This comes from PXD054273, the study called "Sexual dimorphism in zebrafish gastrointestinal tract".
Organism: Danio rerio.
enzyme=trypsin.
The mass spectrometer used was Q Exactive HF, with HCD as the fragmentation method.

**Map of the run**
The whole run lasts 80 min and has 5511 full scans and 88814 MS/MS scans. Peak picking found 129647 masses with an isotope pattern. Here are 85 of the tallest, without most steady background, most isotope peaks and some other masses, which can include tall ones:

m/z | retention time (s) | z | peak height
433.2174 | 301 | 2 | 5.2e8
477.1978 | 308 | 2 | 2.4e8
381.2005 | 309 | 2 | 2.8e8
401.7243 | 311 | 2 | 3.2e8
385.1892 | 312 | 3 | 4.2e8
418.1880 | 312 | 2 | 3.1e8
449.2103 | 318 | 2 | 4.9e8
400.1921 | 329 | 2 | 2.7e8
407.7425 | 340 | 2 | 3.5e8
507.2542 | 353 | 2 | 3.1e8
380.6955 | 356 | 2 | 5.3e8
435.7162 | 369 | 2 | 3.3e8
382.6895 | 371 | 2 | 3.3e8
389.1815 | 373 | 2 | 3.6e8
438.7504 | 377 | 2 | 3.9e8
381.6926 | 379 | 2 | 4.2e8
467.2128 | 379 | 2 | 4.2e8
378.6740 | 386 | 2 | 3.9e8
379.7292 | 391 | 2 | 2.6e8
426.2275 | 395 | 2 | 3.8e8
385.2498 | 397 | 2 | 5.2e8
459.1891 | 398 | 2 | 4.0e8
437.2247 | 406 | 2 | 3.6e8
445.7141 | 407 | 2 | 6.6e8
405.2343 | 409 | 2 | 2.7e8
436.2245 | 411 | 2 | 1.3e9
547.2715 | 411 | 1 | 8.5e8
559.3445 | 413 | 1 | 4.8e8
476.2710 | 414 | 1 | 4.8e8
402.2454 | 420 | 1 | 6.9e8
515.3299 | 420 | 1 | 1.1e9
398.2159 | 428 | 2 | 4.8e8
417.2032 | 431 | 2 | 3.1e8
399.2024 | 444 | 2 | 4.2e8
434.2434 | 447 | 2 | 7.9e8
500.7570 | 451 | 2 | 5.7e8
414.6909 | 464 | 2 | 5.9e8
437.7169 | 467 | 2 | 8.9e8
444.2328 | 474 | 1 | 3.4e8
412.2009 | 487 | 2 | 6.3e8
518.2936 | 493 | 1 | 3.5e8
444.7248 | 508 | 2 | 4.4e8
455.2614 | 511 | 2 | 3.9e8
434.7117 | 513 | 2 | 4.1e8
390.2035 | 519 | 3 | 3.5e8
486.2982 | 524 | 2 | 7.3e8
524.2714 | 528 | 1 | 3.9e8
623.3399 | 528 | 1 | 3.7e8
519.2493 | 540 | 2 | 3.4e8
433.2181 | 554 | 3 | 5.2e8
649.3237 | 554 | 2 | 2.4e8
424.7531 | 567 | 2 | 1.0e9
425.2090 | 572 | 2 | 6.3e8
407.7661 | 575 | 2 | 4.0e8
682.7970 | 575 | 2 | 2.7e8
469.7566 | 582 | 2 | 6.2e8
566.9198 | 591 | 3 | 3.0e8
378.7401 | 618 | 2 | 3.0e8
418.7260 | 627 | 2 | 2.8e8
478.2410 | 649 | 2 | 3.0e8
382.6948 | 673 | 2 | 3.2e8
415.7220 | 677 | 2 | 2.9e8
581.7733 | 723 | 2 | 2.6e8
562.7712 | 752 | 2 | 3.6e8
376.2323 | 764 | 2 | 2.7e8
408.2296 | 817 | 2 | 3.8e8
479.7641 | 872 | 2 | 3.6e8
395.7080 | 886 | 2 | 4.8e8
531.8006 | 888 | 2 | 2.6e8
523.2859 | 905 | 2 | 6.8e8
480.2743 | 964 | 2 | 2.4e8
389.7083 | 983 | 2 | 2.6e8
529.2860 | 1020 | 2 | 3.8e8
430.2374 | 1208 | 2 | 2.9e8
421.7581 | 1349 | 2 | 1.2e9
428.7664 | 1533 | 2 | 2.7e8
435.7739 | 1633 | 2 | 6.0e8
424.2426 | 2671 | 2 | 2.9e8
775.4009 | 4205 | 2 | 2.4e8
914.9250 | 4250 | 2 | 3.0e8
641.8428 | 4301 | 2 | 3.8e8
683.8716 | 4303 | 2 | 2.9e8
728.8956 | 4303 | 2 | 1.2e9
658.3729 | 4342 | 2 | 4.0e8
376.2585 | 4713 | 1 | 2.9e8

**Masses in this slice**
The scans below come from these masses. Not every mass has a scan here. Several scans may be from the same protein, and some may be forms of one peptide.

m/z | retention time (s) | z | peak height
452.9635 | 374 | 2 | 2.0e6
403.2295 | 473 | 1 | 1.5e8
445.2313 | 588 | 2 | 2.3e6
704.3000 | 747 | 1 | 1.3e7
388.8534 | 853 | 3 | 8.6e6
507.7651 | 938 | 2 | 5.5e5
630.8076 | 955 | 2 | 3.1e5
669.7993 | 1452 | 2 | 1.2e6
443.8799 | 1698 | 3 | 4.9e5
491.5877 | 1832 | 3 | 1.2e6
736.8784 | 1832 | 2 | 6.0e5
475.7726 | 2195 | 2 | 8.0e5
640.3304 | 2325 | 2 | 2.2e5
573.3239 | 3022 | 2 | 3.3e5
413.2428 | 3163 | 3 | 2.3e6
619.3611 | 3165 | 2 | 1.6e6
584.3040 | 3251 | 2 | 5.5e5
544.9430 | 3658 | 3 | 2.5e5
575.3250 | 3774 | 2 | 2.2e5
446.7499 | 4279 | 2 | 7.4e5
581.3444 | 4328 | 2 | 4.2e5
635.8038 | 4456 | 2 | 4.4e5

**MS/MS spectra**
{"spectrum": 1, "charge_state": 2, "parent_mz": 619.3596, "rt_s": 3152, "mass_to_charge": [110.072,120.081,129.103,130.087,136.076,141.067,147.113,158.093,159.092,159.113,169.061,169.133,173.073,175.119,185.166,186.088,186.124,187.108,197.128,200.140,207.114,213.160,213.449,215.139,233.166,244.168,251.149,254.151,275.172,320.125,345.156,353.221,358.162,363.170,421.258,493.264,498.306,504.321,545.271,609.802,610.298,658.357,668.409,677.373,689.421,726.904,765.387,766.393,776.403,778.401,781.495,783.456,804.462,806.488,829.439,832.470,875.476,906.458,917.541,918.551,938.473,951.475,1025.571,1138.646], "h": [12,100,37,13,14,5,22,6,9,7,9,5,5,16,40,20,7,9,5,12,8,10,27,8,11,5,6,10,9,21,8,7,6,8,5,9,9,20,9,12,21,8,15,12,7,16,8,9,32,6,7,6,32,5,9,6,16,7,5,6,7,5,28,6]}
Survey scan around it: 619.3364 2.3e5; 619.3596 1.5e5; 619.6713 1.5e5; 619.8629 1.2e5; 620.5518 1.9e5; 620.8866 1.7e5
Peaks accounted for:
| m/z | ion |
|---|---|
| 147.113 | y_1 +K |
| 498.306 | y_4 +HLT |
| 668.409 | y_6 +GI |
| 781.495 | y_7 +L |
| 1025.571 | y_9 +DE |
| 1138.646 | y_10 +L |
| 213.160 | b_2 +VL |
| 129.103 | y_1-18 |
| 130.087 | y_1-17 |
| 185.166 | a_2 |
| 110.072 | H immonium |
Proposed peptides:
1. VLDELGIHLTK: almost certain
Protein: 116 kDa U5 small nuclear ribonucleoprotein component isoform X1 (eftud2, A0AC58IHT3)

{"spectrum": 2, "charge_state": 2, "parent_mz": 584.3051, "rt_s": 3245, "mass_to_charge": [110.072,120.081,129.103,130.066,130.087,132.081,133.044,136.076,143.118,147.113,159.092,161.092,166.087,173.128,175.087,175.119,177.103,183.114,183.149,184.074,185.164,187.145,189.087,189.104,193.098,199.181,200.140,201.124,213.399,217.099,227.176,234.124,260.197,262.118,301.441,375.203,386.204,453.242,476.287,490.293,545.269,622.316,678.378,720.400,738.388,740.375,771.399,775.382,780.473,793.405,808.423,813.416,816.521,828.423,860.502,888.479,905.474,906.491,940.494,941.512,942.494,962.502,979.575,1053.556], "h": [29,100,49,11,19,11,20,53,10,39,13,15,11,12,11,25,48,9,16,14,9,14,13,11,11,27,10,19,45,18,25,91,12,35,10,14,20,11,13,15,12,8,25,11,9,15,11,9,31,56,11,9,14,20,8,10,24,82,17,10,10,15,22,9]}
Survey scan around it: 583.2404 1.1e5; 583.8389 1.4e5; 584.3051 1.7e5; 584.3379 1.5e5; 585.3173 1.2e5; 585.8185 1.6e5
Peaks accounted for:
| m/z | ion |
|---|---|
| 175.119 | y_1 +R |
| 476.287 | y_4 +LTS |
| 678.378 | y_6 +TT |
| 793.405 | y_7 +D |
| 906.491 | y_8 +L |
| 1053.556 | y_9 +F |
| 262.118 | b_2 +NF |
| 375.203 | b_3 +L |
| 888.479 | y_8-18 |
| 234.124 | a_2 |
| 120.081 | F immonium |
Proposed peptides:
1. NFLDTTLTSR: almost certain
Protein: Protein-serine/threonine kinase (bckdk, B0R159)

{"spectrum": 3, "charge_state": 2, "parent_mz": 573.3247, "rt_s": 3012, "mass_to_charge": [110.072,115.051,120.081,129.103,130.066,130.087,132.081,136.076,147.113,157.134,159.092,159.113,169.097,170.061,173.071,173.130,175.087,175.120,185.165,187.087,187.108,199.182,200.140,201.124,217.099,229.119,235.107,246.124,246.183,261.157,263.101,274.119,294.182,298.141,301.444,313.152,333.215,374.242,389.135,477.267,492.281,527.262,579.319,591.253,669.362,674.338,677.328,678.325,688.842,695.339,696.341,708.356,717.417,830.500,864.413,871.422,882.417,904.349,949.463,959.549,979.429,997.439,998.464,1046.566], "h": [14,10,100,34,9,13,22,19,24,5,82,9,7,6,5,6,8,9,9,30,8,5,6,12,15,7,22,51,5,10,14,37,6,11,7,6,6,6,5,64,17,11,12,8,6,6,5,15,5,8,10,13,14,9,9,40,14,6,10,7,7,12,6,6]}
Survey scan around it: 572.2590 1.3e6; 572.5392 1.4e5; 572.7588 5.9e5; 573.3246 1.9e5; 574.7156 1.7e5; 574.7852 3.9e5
Peaks accounted for:
| m/z | ion |
|---|---|
| 147.113 | y_1 +K |
| 261.157 | y_2 +N |
| 374.242 | y_3 +I |
| 717.417 | y_6 +TEL |
| 830.500 | y_7 +I |
| 959.549 | y_8 +E |
| 1046.566 | y_9 +S |
| 187.108 | b_2 +VS |
| 129.103 | y_1-18 |
| 130.087 | y_1-17 |
| 169.097 | b_2-18 |
| 298.141 | b_3-18 |
| 159.113 | a_2 |
Proposed peptides:
1. VSEITELINK: highly likely
Protein: Exosome complex component RRP45 (exosc9, Q5XJQ5)

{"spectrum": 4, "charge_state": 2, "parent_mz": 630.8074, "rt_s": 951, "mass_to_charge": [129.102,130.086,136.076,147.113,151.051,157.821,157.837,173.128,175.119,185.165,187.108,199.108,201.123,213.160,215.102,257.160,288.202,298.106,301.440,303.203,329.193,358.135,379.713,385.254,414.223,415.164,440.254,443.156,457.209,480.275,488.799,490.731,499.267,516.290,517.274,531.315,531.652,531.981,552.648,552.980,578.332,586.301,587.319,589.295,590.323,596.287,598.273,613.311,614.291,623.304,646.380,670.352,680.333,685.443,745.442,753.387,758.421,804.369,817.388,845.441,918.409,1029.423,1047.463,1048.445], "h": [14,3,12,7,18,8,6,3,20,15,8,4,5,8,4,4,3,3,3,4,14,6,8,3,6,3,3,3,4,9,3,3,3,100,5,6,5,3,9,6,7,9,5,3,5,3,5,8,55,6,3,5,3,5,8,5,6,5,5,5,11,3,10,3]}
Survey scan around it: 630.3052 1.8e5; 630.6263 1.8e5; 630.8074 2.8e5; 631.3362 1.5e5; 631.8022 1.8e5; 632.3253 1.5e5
Peaks accounted for:
| m/z | ion |
|---|---|
| 175.119 | y_1 +R |
| 329.193 | y_3 +PG |
| 804.369 | y_7 |
| 918.409 | y_8 +N |
| 1047.463 | y_9 +E |
| 213.160 | b_2 +VL |
| 185.165 | a_2 |
Proposed peptides:
1. VLENSEC[Carbamidomethyl]VPGR at M+1: almost certain
Protein: Protein tyrosine phosphatase, non-receptor type 23, b (ptpn23b, A0A2R8QCR7)

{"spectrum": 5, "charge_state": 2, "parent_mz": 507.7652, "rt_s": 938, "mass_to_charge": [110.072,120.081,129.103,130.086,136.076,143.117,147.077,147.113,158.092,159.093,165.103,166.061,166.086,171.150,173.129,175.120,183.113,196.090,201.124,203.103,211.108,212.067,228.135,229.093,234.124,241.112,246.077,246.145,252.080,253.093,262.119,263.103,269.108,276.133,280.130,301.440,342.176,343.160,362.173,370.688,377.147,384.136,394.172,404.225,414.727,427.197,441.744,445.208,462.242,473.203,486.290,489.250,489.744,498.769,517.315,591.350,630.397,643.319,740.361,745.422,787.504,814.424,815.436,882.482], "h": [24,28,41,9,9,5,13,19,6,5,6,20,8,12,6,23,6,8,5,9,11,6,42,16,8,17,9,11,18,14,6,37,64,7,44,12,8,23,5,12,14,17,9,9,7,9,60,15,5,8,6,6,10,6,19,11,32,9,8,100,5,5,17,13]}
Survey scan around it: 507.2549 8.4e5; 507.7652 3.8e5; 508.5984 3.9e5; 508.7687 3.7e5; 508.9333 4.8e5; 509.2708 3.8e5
Peaks accounted for:
| m/z | ion |
|---|---|
| 175.120 | y_1 +R |
| 404.225 | y_3 +TQ |
| 517.315 | y_4 +L |
| 630.397 | y_5 +I |
| 745.422 | y_6 +D |
| 882.482 | y_7 +H |
| 441.744 | y_7^2+ |
| 269.108 | b_2 +MH |
| 384.136 | b_3 +D |
| 158.092 | y_1-17 |
| 241.112 | a_2 |
| 110.072 | H immonium |
Proposed peptides:
1. MHDILTQR at M+1: almost certain
Protein: poly(ADP-ribose) glycohydrolase (pargl, A0A0R4ITH7)

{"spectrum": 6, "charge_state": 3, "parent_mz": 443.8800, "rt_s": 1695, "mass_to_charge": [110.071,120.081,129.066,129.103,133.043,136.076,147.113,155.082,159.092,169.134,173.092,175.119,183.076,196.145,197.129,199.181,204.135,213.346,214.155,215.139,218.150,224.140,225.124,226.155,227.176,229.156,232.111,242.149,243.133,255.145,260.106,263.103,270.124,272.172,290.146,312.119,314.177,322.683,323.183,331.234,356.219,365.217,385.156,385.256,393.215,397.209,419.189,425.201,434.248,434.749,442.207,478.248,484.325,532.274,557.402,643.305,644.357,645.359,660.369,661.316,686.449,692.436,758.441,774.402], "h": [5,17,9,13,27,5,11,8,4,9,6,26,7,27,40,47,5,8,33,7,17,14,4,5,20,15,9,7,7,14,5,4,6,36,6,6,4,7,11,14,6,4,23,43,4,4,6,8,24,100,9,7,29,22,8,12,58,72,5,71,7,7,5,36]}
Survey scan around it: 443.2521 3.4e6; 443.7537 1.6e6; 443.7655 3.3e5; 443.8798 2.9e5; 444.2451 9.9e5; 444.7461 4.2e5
Peaks accounted for:
| m/z | ion |
|---|---|
| 147.113 | y_1 +K |
| 204.135 | y_2 +G |
| 129.103 | y_1-18 |
| 442.207 | y_8-18^2+ |
| 110.071 | H immonium |
| 133.043 | C(cam) immonium |
| 159.092 | W immonium |
Proposed peptides:
1. EWIEC[Carbamidomethyl]SHAIGK: about even
Protein: NADH dehydrogenase [ubiquinone] iron-sulfur protein 5 (ndufs5, Q502P6), if the peptide is right

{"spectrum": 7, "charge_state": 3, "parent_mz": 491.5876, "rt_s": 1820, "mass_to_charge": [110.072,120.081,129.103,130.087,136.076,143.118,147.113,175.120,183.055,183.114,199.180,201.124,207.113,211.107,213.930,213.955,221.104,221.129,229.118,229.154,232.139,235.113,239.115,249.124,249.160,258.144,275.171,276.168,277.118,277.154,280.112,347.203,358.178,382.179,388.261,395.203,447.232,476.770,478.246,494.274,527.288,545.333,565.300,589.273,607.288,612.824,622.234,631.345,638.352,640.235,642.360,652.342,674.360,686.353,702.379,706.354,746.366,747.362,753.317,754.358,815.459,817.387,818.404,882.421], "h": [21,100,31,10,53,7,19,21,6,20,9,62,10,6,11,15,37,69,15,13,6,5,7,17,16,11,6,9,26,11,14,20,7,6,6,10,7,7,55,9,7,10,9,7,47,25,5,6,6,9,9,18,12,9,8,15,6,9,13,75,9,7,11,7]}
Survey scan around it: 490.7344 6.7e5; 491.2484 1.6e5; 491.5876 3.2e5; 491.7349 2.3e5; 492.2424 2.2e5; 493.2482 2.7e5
Peaks accounted for:
| m/z | ion |
|---|---|
| 147.113 | y_1 +K |
| 275.171 | y_2 +Q |
| 388.261 | y_3 +L |
| 631.345 | y_5 +NE |
| 702.379 | y_6 +A |
| 815.459 | y_7 +L |
| 476.770 | y_8^2+ +H |
| 527.288 | y_9^2+ +T |
| 612.824 | y_11^2+ +GN |
| 686.353 | y_12^2+ +F |
| 249.124 | b_2 +TF |
| 129.103 | y_1-18 |
| 130.087 | y_1-17 |
| 258.144 | y_2-17 |
| 754.358 | b_7-17 |
| 221.129 | a_2 |
| 110.072 | H immonium |
| 120.081 | F immonium |
Proposed peptides:
1. TFGNTHLANELQK: almost certain
Protein: poly(ADP-ribose) glycohydrolase (pargl, A0A0R4ITH7)

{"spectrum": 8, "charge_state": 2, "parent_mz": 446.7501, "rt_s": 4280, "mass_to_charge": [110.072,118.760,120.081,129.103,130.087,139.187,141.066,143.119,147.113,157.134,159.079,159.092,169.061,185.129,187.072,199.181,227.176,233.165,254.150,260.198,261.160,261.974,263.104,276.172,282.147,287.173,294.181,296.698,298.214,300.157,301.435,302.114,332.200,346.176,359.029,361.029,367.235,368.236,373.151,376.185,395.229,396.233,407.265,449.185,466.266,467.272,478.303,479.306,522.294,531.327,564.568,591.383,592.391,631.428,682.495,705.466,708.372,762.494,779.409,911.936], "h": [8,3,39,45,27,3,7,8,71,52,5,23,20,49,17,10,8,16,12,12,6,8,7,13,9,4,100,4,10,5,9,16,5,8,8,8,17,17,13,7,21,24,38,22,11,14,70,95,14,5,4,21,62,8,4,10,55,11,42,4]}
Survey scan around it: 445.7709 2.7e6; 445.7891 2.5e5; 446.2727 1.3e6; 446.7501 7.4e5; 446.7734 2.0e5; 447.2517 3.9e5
Peaks accounted for:
| m/z | ion |
|---|---|
| 147.113 | y_1 +K |
| 260.198 | y_2 +L |
| 407.265 | y_3 +F |
| 522.294 | y_4 +D |
| 708.372 | y_5 +W |
| 779.409 | y_6 +A |
| 185.129 | b_2 +LA |
| 129.103 | y_1-18 |
| 130.087 | y_1-17 |
| 346.176 | y_5-17^2+ |
| 157.134 | a_2 |
| 373.151 | internal AWD |
| 376.185 | internal DFL |
| 449.185 | internal WDF |
| 120.081 | F immonium |
| 159.092 | W immonium |
Proposed peptides:
1. LAWDFLK: almost certain
Protein: Aminopeptidase (erap1a, A0A8M3AWF2)

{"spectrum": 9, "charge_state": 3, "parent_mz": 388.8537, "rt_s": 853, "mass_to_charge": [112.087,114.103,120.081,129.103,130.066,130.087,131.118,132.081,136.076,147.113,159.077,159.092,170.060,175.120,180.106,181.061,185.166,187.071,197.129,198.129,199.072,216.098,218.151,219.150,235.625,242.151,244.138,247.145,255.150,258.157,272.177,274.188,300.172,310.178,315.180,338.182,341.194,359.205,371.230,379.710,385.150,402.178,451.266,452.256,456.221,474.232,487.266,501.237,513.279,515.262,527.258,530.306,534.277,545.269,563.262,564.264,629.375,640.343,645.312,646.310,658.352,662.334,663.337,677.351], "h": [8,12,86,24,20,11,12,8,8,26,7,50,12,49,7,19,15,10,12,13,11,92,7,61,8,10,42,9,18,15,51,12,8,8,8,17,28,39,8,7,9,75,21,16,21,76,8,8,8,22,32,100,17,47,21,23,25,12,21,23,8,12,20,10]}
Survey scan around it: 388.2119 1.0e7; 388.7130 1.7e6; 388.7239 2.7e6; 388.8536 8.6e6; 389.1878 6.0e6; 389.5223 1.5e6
Peaks accounted for:
| m/z | ion |
|---|---|
| 175.120 | y_1 +R |
| 359.205 | y_3 +SP |
| 180.106 | y_3^2+ |
| 474.232 | y_4 +D |
| 527.258 | y_8^2+ |
| 341.194 | y_3-18 |
| 456.221 | y_4-18 |
| 197.129 | a_2 |
| 112.087 | R-17 immonium |
| 136.076 | Y immonium |
Proposed peptides:
1. [Gln->pyro-Glu]-QIM[Oxidation]RYDSPR: more likely than not
Protein: Transgelin-3 (tagln3a, A2BEV4), if the peptide is right

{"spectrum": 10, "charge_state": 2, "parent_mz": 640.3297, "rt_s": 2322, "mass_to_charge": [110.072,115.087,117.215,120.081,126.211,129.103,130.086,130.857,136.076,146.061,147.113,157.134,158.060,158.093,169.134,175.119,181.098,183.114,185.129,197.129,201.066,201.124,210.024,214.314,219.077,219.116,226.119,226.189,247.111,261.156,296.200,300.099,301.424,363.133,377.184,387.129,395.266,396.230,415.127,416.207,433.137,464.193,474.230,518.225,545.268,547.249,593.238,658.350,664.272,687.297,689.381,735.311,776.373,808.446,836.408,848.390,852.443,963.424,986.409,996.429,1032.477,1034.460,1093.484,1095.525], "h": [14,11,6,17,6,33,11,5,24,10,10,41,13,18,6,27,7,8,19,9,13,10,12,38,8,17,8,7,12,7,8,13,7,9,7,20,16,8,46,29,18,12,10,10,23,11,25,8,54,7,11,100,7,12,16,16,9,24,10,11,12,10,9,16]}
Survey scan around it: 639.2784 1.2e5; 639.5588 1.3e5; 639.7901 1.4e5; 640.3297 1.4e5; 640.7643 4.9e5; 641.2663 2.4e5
Peaks accounted for:
| m/z | ion |
|---|---|
| 147.113 | y_1 +K |
| 261.156 | y_2 +N |
| 689.381 | y_6 |
| 852.443 | y_7 +Y |
| 1095.525 | y_9 +DQ |
| 185.129 | b_2 +AI |
| 129.103 | y_1-18 |
| 130.086 | y_1-17 |
| 157.134 | a_2 |
| 136.076 | Y immonium |
Proposed peptides:
1. AIDQYSEVLNK: highly likely
Protein: Dedicator of cytokinesis 5 (dock5, A8E1V7)

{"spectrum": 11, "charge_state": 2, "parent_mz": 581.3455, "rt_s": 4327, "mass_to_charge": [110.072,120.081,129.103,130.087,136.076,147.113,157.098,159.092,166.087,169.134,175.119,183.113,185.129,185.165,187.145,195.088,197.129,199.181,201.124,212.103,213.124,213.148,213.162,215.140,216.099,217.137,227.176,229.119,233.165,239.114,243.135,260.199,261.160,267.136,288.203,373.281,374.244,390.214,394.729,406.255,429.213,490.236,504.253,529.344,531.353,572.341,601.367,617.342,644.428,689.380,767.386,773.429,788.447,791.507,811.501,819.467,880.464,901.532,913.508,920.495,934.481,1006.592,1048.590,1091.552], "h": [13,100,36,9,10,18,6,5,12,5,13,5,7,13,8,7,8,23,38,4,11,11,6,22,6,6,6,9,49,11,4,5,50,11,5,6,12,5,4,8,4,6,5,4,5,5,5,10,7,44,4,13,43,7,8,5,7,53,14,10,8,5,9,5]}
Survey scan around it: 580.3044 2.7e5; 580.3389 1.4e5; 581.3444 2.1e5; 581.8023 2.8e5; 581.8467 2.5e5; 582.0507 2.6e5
Peaks accounted for:
| m/z | ion |
|---|---|
| 175.119 | y_1 +R |
| 288.203 | y_2 +I |
| 529.344 | y_4 +QI |
| 689.380 | y_5 +C[Carbamidomethyl] |
| 788.447 | y_6 +V |
| 394.729 | y_6^2+ |
| 901.532 | y_7 +L |
| 1048.590 | y_8 +F |
| 261.160 | b_2 +LF |
| 374.244 | b_3 +L |
| 233.165 | a_2 |
| 572.341 | parent-18^2+ |
| 185.165 | internal LV-28 |
| 199.181 | internal II-28 |
| 213.162 | internal LV |
| 227.176 | internal II |
| 120.081 | F immonium |
Proposed peptides:
1. LFLVC[Carbamidomethyl]QIIR: almost certain
Protein: Dedicator of cytokinesis 5 (dock5, A8E1V7)
Likely also present: ELFGVLNGWK, charge 2, m/z 581.82; its peaks: y_1 147.113, b_2 243.135, y_3 390.214, y_5 617.342, y_7 773.429, y_8 920.495

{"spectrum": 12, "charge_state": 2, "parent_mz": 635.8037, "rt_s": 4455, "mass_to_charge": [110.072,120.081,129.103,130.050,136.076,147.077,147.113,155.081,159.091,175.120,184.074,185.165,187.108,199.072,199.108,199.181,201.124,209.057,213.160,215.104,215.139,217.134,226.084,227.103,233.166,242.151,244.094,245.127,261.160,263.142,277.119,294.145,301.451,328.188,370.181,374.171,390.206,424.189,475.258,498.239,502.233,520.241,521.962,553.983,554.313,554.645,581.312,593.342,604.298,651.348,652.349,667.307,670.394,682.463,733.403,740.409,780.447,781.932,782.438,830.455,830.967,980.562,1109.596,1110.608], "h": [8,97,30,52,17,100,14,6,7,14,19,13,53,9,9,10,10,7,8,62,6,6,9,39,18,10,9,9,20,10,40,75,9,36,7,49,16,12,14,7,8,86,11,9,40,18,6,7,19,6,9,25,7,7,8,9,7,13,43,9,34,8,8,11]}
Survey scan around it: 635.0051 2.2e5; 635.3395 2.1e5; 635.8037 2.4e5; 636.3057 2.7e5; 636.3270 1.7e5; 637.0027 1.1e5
Peaks accounted for:
| m/z | ion |
|---|---|
| 147.077 | y_1 +Q |
| 294.145 | y_2 +F |
| 520.241 | y_4 +PE |
| 667.307 | y_5 +F |
| 215.104 | b_2 +DV |
| 328.188 | b_3 +I |
| 475.258 | b_4 +F |
| 604.298 | b_5 +E |
| 130.050 | y_1-17 |
| 277.119 | y_2-17 |
| 502.233 | y_4-18 |
| 187.108 | a_2 |
| 185.165 | internal VI-28 |
| 199.108 | internal PE-28 |
| 213.160 | internal VI |
| 217.134 | internal FP-28 |
| 227.103 | internal PE |
| 233.166 | internal IF-28 |
| 245.127 | internal FP |
| 261.160 | internal IF |
| 374.171 | internal EFP |
| 390.206 | internal IFE |
| 424.189 | internal FEF |
| 120.081 | F immonium |
Proposed peptides:
1. DVIFEFPEFQ: almost certain
Protein: Small ribosomal subunit protein eS7 (rps7, P62084)

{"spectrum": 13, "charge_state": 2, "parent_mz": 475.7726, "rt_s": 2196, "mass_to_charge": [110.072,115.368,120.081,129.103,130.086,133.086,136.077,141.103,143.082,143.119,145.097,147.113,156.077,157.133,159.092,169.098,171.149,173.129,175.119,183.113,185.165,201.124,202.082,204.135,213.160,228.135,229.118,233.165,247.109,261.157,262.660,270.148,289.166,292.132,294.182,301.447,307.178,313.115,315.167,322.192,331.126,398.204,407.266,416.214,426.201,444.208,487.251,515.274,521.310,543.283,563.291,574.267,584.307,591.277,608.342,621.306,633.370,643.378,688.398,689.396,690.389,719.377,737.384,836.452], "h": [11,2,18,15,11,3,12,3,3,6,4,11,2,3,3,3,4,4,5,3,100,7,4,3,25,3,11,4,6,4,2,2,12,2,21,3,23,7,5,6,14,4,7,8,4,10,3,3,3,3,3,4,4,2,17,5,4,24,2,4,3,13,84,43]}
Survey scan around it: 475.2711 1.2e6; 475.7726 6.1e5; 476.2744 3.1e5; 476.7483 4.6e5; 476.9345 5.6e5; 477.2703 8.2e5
Peaks accounted for:
| m/z | ion |
|---|---|
| 147.113 | y_1 +K |
| 294.182 | y_2 +F |
| 407.266 | y_3 +L |
| 521.310 | y_4 +N |
| 261.157 | y_4^2+ |
| 608.342 | y_5 +S |
| 737.384 | y_6 +E |
| 836.452 | y_7 +V |
| 213.160 | b_2 +IV |
| 543.283 | b_5 +ESN |
| 129.103 | y_1-18 |
| 130.086 | y_1-17 |
| 719.377 | y_6-18 |
| 185.165 | a_2 |
| 201.124 | internal VE-28 |
| 202.082 | internal SN |
| 228.135 | internal NL |
| 229.118 | internal VE |
| 313.115 | internal ESN-18 |
| 315.167 | internal SNL |
| 331.126 | internal ESN |
| 444.208 | internal ESNL |
| 120.081 | F immonium |
Proposed peptides:
1. IVESNLFK at M+1: almost certain
Protein: Dedicator of cytokinesis 5 (dock5, A8E1V7)

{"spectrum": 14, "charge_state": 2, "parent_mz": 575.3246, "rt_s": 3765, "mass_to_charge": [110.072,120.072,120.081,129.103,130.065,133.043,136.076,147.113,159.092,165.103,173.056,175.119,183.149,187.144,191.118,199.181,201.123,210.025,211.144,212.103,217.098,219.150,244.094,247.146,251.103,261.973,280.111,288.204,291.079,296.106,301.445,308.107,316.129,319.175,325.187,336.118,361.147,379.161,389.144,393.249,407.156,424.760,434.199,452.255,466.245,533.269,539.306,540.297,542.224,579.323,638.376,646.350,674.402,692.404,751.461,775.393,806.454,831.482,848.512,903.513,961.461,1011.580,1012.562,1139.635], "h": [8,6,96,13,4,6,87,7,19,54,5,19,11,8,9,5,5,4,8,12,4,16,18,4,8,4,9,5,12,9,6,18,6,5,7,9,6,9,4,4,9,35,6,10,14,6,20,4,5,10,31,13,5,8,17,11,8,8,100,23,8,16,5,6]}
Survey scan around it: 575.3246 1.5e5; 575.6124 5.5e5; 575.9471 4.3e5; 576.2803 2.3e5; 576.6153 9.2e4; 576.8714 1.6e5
Peaks accounted for:
| m/z | ion |
|---|---|
| 175.119 | y_1 +R |
| 466.245 | y_4 +GYA |
| 579.323 | y_5 +I |
| 692.404 | y_6 +L |
| 806.454 | y_7 +N |
| 903.513 | y_8 +P |
| 452.255 | y_8^2+ |
| 247.146 | b_2 +FV |
| 219.150 | a_2 |
| 325.187 | internal PNL |
| 120.081 | F immonium |
| 136.076 | Y immonium |
Proposed peptides:
1. FVPNLIGYAR: highly likely
Protein: CDP-diacylglycerol--inositol 3-phosphatidyltransferase (cdipt, Q6NYP5)

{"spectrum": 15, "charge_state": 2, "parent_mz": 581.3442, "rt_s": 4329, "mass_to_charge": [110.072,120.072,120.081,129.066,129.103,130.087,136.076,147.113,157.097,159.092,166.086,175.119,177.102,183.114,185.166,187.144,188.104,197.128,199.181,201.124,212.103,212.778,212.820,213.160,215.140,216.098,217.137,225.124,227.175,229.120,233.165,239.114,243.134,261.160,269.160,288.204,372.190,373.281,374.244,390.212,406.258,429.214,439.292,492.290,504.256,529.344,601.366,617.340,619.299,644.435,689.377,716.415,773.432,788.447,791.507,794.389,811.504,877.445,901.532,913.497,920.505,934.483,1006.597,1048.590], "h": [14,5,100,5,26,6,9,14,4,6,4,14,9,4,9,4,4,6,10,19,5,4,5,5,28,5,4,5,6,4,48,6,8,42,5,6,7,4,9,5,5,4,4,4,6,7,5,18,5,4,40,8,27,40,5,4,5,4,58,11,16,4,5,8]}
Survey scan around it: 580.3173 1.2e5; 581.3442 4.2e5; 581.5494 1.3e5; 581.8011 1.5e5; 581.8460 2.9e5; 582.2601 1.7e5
Same precursor as scan 11 and at about the same time. Recurring here: that scan's b_3, y_1, y_2, y_4, y_5, y_6, y_7 and y_8.
Peaks accounted for:
| m/z | ion |
|---|---|
| 175.119 | y_1 +R |
| 288.204 | y_2 +I |
| 529.344 | y_4 +QI |
| 689.377 | y_5 +C[Carbamidomethyl] |
| 788.447 | y_6 +V |
| 901.532 | y_7 +L |
| 1048.590 | y_8 +F |
| 261.160 | b_2 +LF |
| 374.244 | b_3 +L |
| 233.165 | a_2 |
| 185.166 | internal LV-28 |
| 199.181 | internal II-28 |
| 213.160 | internal LV |
| 227.175 | internal II |
| 120.081 | F immonium |
Proposed peptides:
1. LFLVC[Carbamidomethyl]QIIR: almost certain
Protein: Dedicator of cytokinesis 5 (dock5, A8E1V7)
Likely also present: ELFGVLNGWK, charge 2, m/z 581.82; its peaks: y_1 147.113, b_2 243.134, y_3 390.212, y_4 504.256, y_5 617.340, y_6 716.415, y_7 773.432, y_8 920.505

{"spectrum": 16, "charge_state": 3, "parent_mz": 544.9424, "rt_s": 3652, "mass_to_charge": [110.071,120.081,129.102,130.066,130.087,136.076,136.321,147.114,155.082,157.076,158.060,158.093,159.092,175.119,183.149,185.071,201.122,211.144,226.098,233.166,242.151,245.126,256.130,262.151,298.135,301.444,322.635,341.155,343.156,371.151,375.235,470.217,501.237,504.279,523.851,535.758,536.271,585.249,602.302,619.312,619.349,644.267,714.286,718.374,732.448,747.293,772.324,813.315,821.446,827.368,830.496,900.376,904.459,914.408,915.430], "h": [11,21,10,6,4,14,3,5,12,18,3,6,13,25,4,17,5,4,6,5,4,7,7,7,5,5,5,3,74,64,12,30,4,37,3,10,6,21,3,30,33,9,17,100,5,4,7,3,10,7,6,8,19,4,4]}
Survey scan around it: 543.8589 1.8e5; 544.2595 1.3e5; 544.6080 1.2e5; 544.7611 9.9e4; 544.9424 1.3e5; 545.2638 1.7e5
Peaks accounted for: no ion series assigned
Proposed peptides: none found

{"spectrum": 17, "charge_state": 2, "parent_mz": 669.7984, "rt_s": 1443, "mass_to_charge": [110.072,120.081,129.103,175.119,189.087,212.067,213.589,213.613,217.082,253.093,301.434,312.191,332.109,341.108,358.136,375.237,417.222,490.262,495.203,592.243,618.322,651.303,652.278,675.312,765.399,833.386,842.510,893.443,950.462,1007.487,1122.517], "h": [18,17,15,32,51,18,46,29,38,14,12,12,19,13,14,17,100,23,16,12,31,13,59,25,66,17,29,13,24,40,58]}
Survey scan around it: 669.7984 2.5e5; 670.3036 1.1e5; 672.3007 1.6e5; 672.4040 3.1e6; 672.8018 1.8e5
Peaks accounted for:
| m/z | ion |
|---|---|
| 175.119 | y_1 +R |
| 375.237 | y_3 +SI |
| 490.262 | y_4 +D |
| 618.322 | y_5 +Q |
| 765.399 | y_6 +F |
| 893.443 | y_7 +Q |
| 950.462 | y_8 +G |
| 1007.487 | y_9 +G |
| 1122.517 | y_10 +D |
| 217.082 | b_2 +SE |
| 332.109 | b_3 +D |
| 189.087 | a_2 |
| 358.136 | internal DGGQ |
| 120.081 | F immonium |
Proposed peptides:
1. SEDGGQFQDSIR: almost certain
Protein: Dedicator of cytokinesis 5 (dock5, A8E1V7)

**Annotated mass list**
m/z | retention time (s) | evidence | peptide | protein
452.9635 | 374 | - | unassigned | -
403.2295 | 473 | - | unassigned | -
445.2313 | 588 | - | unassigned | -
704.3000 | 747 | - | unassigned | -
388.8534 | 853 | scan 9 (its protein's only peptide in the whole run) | [Gln->pyro-Glu]-QIM[Oxidation]RYDSPR (uncertain) | tagln3a, if the peptide is right (rests on one peptide)
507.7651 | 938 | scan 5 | MHDILTQR at M+1 | pargl
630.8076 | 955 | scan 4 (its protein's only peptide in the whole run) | VLENSEC[Carbamidomethyl]VPGR at M+1 | ptpn23b (rests on one peptide)
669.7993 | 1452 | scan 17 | SEDGGQFQDSIR | dock5
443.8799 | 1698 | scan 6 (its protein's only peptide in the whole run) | EWIEC[Carbamidomethyl]SHAIGK (uncertain) | ndufs5, if the peptide is right (rests on one peptide)
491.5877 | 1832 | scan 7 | TFGNTHLANELQK | pargl
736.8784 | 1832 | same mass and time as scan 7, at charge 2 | TFGNTHLANELQK | pargl
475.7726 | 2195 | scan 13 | IVESNLFK at M+1 | dock5
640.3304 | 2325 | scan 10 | AIDQYSEVLNK | dock5
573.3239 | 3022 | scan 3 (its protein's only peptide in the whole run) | VSEITELINK | exosc9 (rests on one peptide)
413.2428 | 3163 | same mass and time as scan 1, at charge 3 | VLDELGIHLTK | eftud2
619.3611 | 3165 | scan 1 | VLDELGIHLTK | eftud2
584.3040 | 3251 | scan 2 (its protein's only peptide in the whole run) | NFLDTTLTSR | bckdk (rests on one peptide)
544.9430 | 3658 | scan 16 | unassigned | -
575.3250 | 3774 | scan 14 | FVPNLIGYAR | cdipt
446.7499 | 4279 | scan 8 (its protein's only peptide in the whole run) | LAWDFLK | erap1a (rests on one peptide)
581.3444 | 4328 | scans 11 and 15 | LFLVC[Carbamidomethyl]QIIR | dock5
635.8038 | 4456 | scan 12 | DVIFEFPEFQ | rps7

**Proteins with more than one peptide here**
- Scans 5 and 7: 2 peptides of poly(ADP-ribose) glycohydrolase (pargl, A0A0R4ITH7). These scans cover residues 547-567 of its 609 residues.
- Scans 10, 11, 13, 15 and 17: 4 peptides of Dedicator of cytokinesis 5 (dock5, A8E1V7). These scans cover residues 294-302, 780-791, 862-869 and 1018-1028 of its 1867 residues.